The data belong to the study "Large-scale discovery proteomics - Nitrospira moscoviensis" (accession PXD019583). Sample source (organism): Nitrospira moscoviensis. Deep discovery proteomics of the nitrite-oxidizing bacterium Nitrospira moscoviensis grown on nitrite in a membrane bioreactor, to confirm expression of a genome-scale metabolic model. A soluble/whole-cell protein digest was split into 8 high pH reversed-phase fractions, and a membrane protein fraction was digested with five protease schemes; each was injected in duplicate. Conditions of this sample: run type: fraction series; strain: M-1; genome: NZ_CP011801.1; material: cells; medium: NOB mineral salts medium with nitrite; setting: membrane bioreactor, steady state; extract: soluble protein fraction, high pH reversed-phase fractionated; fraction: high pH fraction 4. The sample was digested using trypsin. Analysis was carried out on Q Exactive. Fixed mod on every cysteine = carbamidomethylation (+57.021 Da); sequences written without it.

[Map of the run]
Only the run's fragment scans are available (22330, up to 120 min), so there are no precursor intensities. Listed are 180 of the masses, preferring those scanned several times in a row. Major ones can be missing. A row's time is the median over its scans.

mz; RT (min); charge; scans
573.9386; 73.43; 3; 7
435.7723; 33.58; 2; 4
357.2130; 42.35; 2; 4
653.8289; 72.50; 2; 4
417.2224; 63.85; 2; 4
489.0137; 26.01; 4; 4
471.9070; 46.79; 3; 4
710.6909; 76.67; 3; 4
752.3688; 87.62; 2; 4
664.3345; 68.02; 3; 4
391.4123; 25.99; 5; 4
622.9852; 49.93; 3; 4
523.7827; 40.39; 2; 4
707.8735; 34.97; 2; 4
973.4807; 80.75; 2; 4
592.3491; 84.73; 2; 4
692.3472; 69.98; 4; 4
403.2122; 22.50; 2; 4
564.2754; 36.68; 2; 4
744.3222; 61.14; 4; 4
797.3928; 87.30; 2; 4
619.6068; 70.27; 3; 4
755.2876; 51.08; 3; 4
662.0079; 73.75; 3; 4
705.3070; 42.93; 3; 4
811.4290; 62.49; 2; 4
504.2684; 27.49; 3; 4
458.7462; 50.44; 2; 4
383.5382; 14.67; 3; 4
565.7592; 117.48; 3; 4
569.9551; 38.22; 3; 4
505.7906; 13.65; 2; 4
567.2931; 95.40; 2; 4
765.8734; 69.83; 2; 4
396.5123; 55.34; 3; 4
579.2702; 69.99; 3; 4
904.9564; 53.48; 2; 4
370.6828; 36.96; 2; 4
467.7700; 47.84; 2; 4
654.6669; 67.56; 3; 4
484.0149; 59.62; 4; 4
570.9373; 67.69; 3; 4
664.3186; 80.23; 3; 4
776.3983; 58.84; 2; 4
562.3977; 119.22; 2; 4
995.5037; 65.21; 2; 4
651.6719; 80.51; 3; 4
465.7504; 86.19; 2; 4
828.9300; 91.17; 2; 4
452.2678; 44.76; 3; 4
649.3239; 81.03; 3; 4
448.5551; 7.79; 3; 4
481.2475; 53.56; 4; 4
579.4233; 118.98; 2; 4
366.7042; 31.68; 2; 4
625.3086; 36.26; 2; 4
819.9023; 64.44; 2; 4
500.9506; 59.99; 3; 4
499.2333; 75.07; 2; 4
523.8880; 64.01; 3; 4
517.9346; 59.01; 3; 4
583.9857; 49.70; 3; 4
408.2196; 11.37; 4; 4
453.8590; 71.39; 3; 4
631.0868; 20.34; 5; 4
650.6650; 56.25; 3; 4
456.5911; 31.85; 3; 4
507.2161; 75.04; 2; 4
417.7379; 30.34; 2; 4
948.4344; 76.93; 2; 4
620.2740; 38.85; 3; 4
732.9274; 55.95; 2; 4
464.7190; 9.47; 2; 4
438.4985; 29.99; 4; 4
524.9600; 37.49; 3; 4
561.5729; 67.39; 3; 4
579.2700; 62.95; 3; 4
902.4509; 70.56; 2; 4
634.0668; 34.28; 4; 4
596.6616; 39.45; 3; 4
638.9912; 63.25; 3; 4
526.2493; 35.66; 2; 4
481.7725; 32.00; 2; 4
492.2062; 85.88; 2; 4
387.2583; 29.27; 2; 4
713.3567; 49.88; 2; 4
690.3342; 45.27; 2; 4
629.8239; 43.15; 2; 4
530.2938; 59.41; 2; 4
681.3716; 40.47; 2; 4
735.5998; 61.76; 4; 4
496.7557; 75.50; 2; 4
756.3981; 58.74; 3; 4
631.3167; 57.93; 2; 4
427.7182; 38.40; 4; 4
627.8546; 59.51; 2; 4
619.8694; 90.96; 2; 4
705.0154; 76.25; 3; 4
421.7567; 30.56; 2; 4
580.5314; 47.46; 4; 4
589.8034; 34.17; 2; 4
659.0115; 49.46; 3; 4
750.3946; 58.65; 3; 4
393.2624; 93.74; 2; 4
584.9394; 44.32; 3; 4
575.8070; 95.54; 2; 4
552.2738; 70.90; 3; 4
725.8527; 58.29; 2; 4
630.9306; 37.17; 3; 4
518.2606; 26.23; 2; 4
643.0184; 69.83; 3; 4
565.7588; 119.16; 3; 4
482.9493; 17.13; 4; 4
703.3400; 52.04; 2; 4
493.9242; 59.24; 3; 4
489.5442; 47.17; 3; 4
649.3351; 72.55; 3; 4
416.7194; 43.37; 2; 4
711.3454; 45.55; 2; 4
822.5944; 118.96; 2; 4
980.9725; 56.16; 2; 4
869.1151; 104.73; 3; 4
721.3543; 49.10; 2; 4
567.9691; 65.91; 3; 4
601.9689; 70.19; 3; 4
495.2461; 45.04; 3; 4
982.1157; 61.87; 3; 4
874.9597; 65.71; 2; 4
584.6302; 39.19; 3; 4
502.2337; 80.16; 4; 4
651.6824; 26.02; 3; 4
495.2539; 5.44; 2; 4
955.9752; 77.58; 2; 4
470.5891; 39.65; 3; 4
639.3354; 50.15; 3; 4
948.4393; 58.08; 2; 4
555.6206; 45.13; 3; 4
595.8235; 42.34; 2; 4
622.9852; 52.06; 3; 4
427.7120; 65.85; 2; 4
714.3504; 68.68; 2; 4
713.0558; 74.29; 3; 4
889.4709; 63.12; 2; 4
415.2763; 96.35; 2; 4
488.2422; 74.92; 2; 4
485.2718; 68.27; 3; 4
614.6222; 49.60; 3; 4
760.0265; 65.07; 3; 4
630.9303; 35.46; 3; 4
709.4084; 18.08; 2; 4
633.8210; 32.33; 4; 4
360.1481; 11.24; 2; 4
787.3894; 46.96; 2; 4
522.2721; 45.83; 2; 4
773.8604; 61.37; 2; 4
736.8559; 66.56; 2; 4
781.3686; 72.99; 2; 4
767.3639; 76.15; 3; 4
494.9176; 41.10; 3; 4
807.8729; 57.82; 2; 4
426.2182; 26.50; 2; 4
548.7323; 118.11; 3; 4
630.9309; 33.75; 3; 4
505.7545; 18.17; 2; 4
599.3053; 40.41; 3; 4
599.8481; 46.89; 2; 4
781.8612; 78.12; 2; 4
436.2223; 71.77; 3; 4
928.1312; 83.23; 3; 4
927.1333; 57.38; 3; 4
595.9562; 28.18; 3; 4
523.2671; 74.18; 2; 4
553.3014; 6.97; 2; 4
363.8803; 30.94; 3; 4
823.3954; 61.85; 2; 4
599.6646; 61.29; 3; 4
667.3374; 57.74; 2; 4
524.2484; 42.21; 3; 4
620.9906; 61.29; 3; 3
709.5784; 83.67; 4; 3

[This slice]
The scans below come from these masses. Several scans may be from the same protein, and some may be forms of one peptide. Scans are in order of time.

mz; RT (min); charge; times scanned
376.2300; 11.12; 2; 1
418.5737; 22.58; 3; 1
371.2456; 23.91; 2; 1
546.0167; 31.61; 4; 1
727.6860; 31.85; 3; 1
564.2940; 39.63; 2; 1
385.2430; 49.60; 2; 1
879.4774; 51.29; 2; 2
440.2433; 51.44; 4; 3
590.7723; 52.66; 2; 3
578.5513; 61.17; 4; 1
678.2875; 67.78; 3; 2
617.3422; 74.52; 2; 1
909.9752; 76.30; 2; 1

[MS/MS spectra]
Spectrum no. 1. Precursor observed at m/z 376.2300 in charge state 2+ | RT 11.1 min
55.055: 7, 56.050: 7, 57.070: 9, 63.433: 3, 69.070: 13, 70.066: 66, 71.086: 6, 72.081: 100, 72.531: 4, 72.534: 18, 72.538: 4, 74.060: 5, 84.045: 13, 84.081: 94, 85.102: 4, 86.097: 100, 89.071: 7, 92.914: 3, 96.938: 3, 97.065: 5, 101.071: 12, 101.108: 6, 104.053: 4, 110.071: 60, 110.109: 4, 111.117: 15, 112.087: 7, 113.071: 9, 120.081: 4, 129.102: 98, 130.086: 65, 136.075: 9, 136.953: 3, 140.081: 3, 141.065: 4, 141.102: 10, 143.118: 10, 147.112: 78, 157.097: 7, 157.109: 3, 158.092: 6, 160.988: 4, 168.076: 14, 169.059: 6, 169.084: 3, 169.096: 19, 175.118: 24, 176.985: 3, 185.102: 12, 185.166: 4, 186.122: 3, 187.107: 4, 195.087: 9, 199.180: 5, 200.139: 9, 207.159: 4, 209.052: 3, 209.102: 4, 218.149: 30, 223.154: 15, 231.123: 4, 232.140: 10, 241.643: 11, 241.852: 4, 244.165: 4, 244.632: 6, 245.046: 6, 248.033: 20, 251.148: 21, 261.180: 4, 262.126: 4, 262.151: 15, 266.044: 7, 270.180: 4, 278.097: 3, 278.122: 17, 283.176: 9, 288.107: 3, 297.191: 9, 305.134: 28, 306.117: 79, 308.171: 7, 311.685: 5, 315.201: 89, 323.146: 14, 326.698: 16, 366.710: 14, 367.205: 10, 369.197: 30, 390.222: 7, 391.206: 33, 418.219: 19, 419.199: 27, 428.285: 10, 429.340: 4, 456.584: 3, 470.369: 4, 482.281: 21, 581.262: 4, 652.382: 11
Peak annotations:
ion	m/z
y1	175.118
y2	232.140
y3	369.197
y4	482.281
y4(2+)	241.643
y6	652.382
y6(2+)	326.698
b2	157.097
b3	270.180
y1-H2O	157.109
y1-NH3	158.092
a2	129.102
internal LHG	308.171
imm V	72.081
imm L/I	86.097
imm H	110.071
imm R-NH3	112.087
Putative peptide: VGLLHGR (prob. 99%)
Protein: ATP-dependent DNA helicase RecG (recG, A0A0K2G9Y6)

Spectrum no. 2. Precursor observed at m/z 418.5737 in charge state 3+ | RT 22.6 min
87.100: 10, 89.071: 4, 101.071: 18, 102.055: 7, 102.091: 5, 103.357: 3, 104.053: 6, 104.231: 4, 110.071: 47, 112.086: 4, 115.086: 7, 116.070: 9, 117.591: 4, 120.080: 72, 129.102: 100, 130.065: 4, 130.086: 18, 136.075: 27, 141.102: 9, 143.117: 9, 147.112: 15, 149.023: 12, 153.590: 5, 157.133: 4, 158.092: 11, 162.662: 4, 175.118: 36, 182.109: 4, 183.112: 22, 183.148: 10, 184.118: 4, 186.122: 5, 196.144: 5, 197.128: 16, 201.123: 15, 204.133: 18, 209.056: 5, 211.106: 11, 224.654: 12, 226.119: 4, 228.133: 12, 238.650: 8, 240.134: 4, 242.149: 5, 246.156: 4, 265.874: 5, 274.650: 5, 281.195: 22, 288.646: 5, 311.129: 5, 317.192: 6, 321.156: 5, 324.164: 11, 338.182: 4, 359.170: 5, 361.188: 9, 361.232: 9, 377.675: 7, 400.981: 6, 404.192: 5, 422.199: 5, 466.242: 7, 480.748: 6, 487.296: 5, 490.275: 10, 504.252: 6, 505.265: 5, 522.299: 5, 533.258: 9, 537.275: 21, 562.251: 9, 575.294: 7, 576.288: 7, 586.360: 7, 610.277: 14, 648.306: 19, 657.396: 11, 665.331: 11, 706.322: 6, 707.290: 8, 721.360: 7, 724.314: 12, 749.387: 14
Peak annotations:
ion	m/z
y1	175.118
y2	338.182
y3	466.242
y4	537.275
y5	665.331
b4(2+)	238.650
y1-NH3	158.092
y2-NH3	321.156
y5-NH3	648.306
b3-H2O	361.232
imm Q	101.071
imm H	110.071
imm R-NH3	112.086
imm Y	136.075
Putative peptide: HKLPLQAQYR (prob. 99%)
Protein: Csm6 6H domain-containing protein (NITMOv2_4618, A0A0K2GJ71)

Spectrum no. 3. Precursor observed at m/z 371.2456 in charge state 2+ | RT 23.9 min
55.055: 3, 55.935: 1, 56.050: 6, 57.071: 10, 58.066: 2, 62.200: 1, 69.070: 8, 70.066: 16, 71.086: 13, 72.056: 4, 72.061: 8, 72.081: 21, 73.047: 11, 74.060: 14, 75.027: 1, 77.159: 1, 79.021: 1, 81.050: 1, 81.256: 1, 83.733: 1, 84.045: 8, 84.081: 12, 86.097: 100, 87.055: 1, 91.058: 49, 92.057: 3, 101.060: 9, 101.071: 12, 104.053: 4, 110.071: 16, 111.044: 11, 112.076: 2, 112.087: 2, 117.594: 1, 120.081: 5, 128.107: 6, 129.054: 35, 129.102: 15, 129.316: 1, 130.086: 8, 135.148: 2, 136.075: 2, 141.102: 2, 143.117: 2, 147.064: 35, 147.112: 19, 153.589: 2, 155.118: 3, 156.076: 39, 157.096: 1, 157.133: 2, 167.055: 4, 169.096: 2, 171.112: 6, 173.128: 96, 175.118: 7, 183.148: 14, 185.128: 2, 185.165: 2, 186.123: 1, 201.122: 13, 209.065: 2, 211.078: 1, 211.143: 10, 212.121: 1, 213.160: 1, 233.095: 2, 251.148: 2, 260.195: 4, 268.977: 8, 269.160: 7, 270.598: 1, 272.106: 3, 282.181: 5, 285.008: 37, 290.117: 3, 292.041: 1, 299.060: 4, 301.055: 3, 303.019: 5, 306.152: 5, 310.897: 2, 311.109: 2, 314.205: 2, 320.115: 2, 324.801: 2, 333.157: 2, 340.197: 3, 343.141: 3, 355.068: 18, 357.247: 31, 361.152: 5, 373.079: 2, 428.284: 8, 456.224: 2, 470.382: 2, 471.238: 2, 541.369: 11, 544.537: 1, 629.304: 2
Peak annotations:
ion	m/z
y1	147.112
y2	260.195
y3	357.247
y4	428.284
y5	541.369
b2	201.122
b3	314.205
y1-H2O	129.102
y1-NH3	130.086
a1	74.060
a2	173.128
internal LAP	282.181
imm P	70.066
imm V	72.081
imm K-NH3	84.081
imm L/I	86.097
Putative peptide: TVLAPIK (prob. 95%)
Protein: Csm6 6H domain-containing protein (NITMOv2_4618, A0A0K2GJ71)

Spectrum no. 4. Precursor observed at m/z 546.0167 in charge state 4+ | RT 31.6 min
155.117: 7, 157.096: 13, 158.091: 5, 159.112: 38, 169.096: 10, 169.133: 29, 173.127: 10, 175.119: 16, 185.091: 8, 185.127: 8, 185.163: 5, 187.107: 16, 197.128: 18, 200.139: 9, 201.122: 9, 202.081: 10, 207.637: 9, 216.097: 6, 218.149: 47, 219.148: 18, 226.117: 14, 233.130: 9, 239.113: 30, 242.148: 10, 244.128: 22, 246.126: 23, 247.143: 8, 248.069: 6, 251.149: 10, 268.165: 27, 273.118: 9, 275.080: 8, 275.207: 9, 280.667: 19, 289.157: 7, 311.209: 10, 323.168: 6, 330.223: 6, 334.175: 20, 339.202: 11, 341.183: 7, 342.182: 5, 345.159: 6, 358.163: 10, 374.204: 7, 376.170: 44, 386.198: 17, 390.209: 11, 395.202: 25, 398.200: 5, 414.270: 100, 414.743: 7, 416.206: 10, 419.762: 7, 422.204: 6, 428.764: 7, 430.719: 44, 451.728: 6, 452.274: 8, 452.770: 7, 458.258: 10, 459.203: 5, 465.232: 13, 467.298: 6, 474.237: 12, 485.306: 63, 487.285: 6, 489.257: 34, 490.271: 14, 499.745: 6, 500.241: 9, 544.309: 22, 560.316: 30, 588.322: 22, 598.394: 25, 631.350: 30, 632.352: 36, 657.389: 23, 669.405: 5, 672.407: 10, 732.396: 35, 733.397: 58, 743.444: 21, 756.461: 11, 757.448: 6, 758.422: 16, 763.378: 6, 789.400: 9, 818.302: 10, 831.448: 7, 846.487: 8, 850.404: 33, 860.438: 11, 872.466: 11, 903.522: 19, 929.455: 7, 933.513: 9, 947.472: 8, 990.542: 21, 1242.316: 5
Peak annotations:
ion	m/z
y2	218.149
y3(2+)	159.112
y4	414.270
y4(2+)	207.637
y5	485.306
y6	598.394
y7	758.422
y8	872.466
b2	239.113
b3	376.170
b4	489.257
b5	588.322
b7	789.400
b7(2+)	395.202
b8	860.438
b8(2+)	430.719
b9	947.472
b9(2+)	474.237
y2-H2O	200.139
y2-NH3	201.122
b3-H2O	358.163
b7-H2O(2+)	386.198
b8-NH3(2+)	422.204
b9-H2O	929.455
b9-H2O(2+)	465.232
internal APV	268.165
internal SNA	273.118
internal APVA	339.202
internal CLA	345.159
internal NCLA	459.203
Putative peptide: THHIVSNASCTTNCLAPVAK (prob. 99%)
Protein: Glyceraldehyde-3-phosphate dehydrogenase (gapA, A0A0K2G8Y1)
Probably mixed in: VGSLTAAVTNR, 2+, precursor 544.81. Ions: b2 157.096, y1 175.119, b3 244.128, y3 390.209, b5 458.258, y5 560.316, y6 631.350, y7 732.396

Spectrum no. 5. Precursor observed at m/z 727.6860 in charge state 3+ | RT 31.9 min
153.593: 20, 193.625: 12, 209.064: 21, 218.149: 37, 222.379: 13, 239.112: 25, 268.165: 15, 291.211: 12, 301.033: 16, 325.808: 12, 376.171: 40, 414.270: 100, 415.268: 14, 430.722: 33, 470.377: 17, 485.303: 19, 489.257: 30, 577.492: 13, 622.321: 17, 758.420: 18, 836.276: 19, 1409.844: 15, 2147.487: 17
The same neutral mass as scan 4, in a different charge state and at about the same time. The peaks in common include that scan's b2, b3, b4, b8(2+), y2, y4, y5 and y7.
Peak annotations:
ion	m/z
y2	218.149
y4	414.270
y5	485.303
y7	758.420
b2	239.112
b3	376.171
b4	489.257
b8(2+)	430.722
internal APV	268.165
Putative peptide: THHIVSNASCTTNCLAPVAK (prob. 90%)
Protein: Glyceraldehyde-3-phosphate dehydrogenase (gapA, A0A0K2G8Y1)

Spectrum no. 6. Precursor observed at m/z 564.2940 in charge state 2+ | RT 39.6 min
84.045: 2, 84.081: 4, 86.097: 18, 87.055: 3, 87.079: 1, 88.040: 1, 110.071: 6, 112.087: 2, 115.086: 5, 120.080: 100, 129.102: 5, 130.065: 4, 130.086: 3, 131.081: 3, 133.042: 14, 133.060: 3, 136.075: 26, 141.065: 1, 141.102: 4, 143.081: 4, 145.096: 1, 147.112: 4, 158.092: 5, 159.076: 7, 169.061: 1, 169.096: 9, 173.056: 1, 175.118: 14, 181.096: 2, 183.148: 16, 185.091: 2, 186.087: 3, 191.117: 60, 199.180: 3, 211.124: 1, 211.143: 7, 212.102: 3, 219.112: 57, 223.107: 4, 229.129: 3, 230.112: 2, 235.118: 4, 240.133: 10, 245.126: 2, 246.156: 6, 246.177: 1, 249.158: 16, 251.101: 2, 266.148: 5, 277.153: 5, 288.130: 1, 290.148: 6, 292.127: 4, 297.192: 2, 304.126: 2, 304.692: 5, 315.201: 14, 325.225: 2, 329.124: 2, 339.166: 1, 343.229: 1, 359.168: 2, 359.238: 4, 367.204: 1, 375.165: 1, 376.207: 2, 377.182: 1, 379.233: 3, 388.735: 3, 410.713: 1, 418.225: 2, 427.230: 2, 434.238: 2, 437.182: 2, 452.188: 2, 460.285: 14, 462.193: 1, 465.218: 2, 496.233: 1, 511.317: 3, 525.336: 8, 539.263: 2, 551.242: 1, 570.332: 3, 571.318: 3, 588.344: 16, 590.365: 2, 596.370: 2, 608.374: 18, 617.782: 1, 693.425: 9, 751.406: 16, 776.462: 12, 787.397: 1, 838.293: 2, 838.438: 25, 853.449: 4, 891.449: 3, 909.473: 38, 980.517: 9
Peak annotations:
ion	m/z
y1	175.118
y2	246.156
y3	359.238
y4	460.285
y5	588.344
y6	751.406
y6(2+)	376.207
y7	838.438
y8	909.473
y9	980.517
b2	219.112
b3	290.148
b4	377.182
y1-NH3	158.092
y2-NH3	229.129
y5-H2O	570.332
y5-NH3	571.318
y6-H2O(2+)	367.204
y7-H2O(2+)	410.713
b4-H2O	359.168
a2	191.117
internal AA-CO	115.086
internal AS-CO	131.081
internal AS-H2O	141.065
internal AA	143.081
internal AS	159.076
internal QT-H2O	212.102
internal SY-CO	223.107
internal QT	230.112
internal SY	251.101
internal YQ	292.127
imm Q-NH3	84.045
imm L/I	86.097
imm R-NH3	112.087
imm F	120.080
imm Y	136.075
Putative peptide: FAASYQTIAR (prob. 99%)
Protein: Csm6 6H domain-containing protein (NITMOv2_4618, A0A0K2GJ71)

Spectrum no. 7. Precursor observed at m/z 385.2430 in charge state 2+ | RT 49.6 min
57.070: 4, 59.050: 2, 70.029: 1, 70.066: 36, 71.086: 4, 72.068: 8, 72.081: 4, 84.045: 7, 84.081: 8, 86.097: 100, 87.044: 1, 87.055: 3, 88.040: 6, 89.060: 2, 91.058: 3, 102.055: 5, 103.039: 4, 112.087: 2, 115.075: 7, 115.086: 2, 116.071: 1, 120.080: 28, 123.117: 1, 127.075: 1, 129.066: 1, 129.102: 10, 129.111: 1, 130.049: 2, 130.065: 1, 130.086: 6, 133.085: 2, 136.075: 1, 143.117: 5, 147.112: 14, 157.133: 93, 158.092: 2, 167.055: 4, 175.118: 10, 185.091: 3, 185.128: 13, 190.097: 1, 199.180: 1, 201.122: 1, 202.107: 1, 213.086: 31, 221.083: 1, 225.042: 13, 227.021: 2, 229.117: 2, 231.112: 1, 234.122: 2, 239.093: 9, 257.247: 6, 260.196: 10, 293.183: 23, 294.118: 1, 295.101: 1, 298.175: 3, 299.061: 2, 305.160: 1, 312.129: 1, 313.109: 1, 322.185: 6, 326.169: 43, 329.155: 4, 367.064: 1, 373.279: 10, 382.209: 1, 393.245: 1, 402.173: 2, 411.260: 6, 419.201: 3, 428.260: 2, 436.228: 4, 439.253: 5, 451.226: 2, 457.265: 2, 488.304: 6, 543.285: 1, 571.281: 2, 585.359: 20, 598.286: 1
Peak annotations:
ion	m/z
y1	147.112
y2	260.196
y3	373.279
y4	488.304
y5	585.359
y5(2+)	293.183
b2	185.128
y1-H2O	129.102
y1-NH3	130.086
a2	157.133
internal PD-CO	185.091
internal DL-CO	201.122
internal PD	213.086
internal DL	229.117
internal LPD	326.169
internal LPDL	439.253
imm P	70.066
imm K-NH3	84.081
imm L/I	86.097
imm D	88.040
Putative peptide: ALPDLLK (prob. 95%)
Protein: Csm6 6H domain-containing protein (NITMOv2_4618, A0A0K2GJ71)

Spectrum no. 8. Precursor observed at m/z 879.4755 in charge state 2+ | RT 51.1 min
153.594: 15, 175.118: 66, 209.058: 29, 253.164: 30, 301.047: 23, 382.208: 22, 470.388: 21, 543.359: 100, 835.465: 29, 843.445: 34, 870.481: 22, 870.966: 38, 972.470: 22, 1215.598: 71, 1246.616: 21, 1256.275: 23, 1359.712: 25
Peak annotations:
ion	m/z
y1	175.118
y5	543.359
y11	1246.616
y12	1359.712
b7	843.445
b8	972.470
b10	1215.598
b2-NH3	253.164
b3-NH3	382.208
precursor-H2O(2+)	870.481
precursor-NH3(2+)	870.966
Putative peptide: IRELMAEEKDVVGLR (prob. 90%)
Protein: Iron-sulfur cluster insertion protein ErpA 2 (erpA, A0A0K2GHP6)

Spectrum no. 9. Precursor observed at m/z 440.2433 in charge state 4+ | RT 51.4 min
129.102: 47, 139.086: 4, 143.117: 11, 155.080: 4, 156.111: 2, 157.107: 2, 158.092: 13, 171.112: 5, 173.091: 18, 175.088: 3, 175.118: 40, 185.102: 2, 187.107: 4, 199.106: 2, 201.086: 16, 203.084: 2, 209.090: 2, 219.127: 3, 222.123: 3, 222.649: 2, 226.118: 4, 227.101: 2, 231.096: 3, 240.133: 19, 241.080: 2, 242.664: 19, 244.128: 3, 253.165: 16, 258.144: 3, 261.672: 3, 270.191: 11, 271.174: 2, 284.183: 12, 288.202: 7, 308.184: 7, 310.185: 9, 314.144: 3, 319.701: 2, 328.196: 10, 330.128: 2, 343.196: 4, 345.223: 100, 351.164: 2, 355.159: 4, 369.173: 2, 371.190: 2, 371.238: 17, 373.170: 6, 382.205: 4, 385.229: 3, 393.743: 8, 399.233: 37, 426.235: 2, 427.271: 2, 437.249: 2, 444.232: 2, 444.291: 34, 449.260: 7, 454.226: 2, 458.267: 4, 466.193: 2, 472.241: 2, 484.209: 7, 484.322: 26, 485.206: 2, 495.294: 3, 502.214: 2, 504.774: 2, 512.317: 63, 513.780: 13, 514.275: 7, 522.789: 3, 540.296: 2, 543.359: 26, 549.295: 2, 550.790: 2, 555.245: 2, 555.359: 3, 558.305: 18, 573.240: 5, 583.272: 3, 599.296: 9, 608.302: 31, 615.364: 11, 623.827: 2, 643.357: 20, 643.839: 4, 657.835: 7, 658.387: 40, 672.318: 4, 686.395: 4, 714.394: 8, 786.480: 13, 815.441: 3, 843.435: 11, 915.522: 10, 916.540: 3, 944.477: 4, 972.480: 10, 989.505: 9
The same neutral mass as scan 8, at another charge and at about the same time. Shared peaks include that scan's b7, b8, y1 and y5.
Peak annotations:
ion	m/z
y1	175.118
y2	288.202
y3	345.223
y4	444.291
y4(2+)	222.649
y5	543.359
y6	658.387
y7	786.480
y7(2+)	393.743
y8	915.522
y8(2+)	458.267
y9(2+)	522.789
y10(2+)	558.305
y11(2+)	623.827
b2	270.191
b3	399.233
b4	512.317
b5	643.357
b6	714.394
b7	843.435
b8	972.480
b9(2+)	550.790
b10(2+)	608.302
b11(2+)	657.835
y1-H2O	157.107
y1-NH3	158.092
y2-NH3	271.174
y3-NH3	328.196
y7-NH3(2+)	385.229
y8-H2O(2+)	449.260
y9-H2O(2+)	513.780
y9-NH3(2+)	514.275
y10-H2O(2+)	549.295
b2-NH3	253.165
b3-NH3	382.205
b4-NH3	495.294
b10-H2O(2+)	599.296
a3	371.238
a4	484.322
a5	615.364
a6	686.395
a7	815.441
a8	944.477
internal GL-CO	143.117
internal GL	171.112
internal AE-CO	173.091
internal MA-CO	175.088
internal AE	201.086
internal MA	203.084
internal EK-H2O	240.133
internal KD	244.128
internal EK	258.144
internal AEE	330.128
internal KDV	343.196
internal EKD-H2O	355.159
internal DVVG	371.190
internal EKD	373.170
internal EKDV	472.241
internal EEKD	502.214
Putative peptide: IRELMAEEKDVVGLR (prob. 99%)
Protein: Iron-sulfur cluster insertion protein ErpA 2 (erpA, A0A0K2GHP6)

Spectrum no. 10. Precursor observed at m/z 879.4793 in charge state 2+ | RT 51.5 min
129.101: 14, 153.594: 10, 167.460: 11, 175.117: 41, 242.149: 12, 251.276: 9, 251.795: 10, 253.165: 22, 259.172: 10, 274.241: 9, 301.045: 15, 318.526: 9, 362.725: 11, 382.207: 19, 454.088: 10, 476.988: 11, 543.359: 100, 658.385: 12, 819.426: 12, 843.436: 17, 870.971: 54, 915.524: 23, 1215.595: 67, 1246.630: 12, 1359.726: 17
Same neutral mass as scan 9, in a different charge state and at about the same time. Recurring here: that scan's b7, y1, y5, y6 and y8.
Peak annotations:
ion	m/z
y1	175.117
y5	543.359
y6	658.385
y8	915.524
y11	1246.630
y12	1359.726
b7	843.436
b10	1215.595
b2-NH3	253.165
b3-NH3	382.207
precursor-NH3(2+)	870.971
Putative peptide: IRELMAEEKDVVGLR (prob. 90%)
Protein: Iron-sulfur cluster insertion protein ErpA 2 (erpA, A0A0K2GHP6)

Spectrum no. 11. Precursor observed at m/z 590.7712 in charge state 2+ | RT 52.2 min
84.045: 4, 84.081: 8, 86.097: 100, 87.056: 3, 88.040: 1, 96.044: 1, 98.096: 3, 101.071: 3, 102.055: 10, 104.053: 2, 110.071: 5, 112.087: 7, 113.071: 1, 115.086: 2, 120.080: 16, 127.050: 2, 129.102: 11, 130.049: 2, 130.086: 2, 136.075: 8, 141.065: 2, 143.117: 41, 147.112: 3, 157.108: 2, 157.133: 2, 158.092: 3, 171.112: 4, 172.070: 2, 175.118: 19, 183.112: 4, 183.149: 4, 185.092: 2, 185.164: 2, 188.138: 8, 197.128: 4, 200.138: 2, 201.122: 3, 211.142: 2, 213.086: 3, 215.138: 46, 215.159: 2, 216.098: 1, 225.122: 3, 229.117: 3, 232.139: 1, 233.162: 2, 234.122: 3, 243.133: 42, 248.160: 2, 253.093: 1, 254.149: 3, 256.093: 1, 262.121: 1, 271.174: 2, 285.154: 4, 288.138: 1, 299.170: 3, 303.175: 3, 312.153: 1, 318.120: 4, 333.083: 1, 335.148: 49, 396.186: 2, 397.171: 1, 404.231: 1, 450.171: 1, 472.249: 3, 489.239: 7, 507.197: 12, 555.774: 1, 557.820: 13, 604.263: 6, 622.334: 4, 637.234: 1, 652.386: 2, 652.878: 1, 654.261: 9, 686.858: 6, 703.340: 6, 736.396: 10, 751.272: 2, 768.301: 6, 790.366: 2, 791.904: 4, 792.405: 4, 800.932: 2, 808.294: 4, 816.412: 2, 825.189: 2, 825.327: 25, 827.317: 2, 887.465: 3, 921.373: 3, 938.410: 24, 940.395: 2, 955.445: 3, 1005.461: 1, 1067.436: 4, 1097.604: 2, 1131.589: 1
Peak annotations:
ion	m/z
y1	175.118
y2	335.148
y3	450.171
y4	507.197
y5	654.261
y6	768.301
y7	825.327
y8	938.410
b2	243.133
y1-H2O	157.108
y1-NH3	158.092
y2-NH3	318.120
y5-NH3	637.234
y6-NH3	751.272
y7-NH3	808.294
b2-H2O	225.122
a2	215.138
internal LG-CO	143.117
internal LG	171.112
internal GN	172.070
internal LGN	285.154
internal GDC	333.083
imm E-H2O	84.045
imm L/I	86.097
imm N	87.056
imm D	88.040
imm E	102.055
imm R-NH3	112.087
imm F	120.080
Putative peptide: LELGNFGDCR (prob. 99%)
Protein: Addiction module killer protein (NITMOv2_0924, A0A0K2G8S4)

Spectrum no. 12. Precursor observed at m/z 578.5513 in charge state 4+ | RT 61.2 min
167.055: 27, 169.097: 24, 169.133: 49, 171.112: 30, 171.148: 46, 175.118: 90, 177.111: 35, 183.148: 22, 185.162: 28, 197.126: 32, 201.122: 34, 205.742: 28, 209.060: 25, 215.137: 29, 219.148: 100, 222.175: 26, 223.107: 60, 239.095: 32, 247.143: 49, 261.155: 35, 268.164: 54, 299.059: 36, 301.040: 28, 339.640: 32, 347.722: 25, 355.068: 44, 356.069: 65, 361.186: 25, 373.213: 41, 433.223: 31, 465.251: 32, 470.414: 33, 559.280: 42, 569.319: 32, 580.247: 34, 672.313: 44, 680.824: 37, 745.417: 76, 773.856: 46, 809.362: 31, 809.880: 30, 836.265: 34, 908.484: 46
Peak annotations:
ion	m/z
y1	175.118
y10(2+)	559.280
y12(2+)	680.824
y14(2+)	773.856
y12-NH3(2+)	672.313
b3-H2O	268.164
a2	171.148
Putative peptide: VVSLVPVAADQDGETVDVADRR (prob. 60%)
Protein: Csm6 6H domain-containing protein (NITMOv2_4618, A0A0K2GJ71), if the peptide is right

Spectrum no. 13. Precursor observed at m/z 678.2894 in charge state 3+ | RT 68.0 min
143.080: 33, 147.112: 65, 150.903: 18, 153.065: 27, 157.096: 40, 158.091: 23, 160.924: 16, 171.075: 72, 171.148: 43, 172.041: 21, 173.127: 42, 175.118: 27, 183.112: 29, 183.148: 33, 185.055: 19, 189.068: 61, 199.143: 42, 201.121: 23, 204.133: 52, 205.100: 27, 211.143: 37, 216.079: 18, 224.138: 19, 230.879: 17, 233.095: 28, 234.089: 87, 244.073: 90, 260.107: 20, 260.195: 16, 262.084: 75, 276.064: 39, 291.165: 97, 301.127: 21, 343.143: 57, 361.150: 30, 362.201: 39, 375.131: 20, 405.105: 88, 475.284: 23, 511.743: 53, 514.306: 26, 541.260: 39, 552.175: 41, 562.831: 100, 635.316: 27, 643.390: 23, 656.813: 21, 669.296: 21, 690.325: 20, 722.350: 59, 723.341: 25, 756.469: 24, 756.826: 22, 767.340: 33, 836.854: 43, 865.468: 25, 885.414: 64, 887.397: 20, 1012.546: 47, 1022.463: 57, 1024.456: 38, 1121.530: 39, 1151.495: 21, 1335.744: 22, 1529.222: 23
Peak annotations:
ion	m/z
y1	147.112
y2	204.133
y3	291.165
y4	362.201
y5	475.284
y6	635.316
y7	722.350
y8	885.414
y9	1022.463
y9(2+)	511.743
y10	1121.530
y14(2+)	836.854
b2	262.084
b3	361.150
y12-H2O(2+)	690.325
b2-H2O	244.073
b3-H2O	343.143
a2	234.089
internal VCD	375.131
internal CDE	405.105
internal CDEF	552.175
Putative peptide: CTVCDEFVHYSCLASGK (prob. 99%)
Protein: Uncharacterized protein (NITMOv2_0580, A0A0K2G7S0)

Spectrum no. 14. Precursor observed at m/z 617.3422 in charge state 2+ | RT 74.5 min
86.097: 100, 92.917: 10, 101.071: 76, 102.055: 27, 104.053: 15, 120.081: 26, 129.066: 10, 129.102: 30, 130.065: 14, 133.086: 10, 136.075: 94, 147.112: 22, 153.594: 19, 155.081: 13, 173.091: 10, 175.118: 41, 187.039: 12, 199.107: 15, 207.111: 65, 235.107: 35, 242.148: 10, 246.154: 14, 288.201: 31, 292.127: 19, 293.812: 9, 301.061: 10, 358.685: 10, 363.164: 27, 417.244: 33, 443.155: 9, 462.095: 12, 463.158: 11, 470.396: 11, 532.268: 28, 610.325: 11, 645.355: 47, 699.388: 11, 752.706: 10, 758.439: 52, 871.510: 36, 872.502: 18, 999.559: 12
Peak annotations:
ion	m/z
y1	175.118
y2	288.201
y3	417.244
y4	532.268
y5	645.355
y6	758.439
b2	235.107
b3	363.164
a2	207.111
internal QI	242.148
internal YQ	292.127
imm L/I	86.097
imm Q	101.071
imm E	102.055
imm Y	136.075
Putative peptide: AYQILLDELR (prob. 99%)
Protein: ATP-dependent DNA helicase RecG (recG, A0A0K2G9Y6)

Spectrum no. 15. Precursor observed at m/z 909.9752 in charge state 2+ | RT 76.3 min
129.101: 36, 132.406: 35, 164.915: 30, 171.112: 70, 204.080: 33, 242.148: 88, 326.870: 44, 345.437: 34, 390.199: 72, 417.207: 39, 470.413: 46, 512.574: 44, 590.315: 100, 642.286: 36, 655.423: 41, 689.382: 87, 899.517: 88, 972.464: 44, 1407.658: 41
Peak annotations:
ion	m/z
y3	390.199
y5	590.315
y6	689.382
y8	899.517
b2	171.112
y1-H2O	129.101
internal LQ	242.148
Putative peptide: GILQYSEEPIVSIDQK (prob. 90%)
Protein: Glyceraldehyde-3-phosphate dehydrogenase (gapA, A0A0K2G8Y1)

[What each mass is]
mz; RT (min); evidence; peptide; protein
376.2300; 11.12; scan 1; VGLLHGR; recG
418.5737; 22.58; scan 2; HKLPLQAQYR; Csm6 6H domain-containing protein (A0A0K2GJ71)
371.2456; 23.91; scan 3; TVLAPIK; Csm6 6H domain-containing protein (A0A0K2GJ71)
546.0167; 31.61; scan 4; THHIVSNASCTTNCLAPVAK; gapA
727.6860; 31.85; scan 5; THHIVSNASCTTNCLAPVAK; gapA
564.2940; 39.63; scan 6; FAASYQTIAR; Csm6 6H domain-containing protein (A0A0K2GJ71)
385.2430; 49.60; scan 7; ALPDLLK; Csm6 6H domain-containing protein (A0A0K2GJ71)
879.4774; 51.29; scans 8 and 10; IRELMAEEKDVVGLR; erpA
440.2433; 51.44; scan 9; IRELMAEEKDVVGLR; erpA
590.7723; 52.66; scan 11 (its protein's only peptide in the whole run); LELGNFGDCR; Addiction module killer protein (A0A0K2G8S4) (rests on one peptide)
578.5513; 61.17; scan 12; VVSLVPVAADQDGETVDVADRR (uncertain); Csm6 6H domain-containing protein (A0A0K2GJ71), if the peptide is right
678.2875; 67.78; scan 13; CTVCDEFVHYSCLASGK; Uncharacterized protein (A0A0K2G7S0)
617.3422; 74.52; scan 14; AYQILLDELR; recG
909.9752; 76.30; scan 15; GILQYSEEPIVSIDQK; gapA

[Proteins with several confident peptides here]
- Scans 1 and 14: 2 peptides of ATP-dependent DNA helicase RecG (recG, A0A0K2G9Y6). These scans cover residues 592-601 and 641-647 of its 832 residues.
- Scans 2, 3, 6 and 7: 4 peptides of Csm6 6H domain-containing protein (NITMOv2_4618, A0A0K2GJ71). These scans cover residues 71-87, 240-246 and 339-348 of its 418 residues. Scan 12 may belong here too.
- Scans 4, 5 and 15: 2 peptides of Glyceraldehyde-3-phosphate dehydrogenase (gapA, A0A0K2G8Y1). These scans cover residues 143-162 and 271-286 of its 337 residues.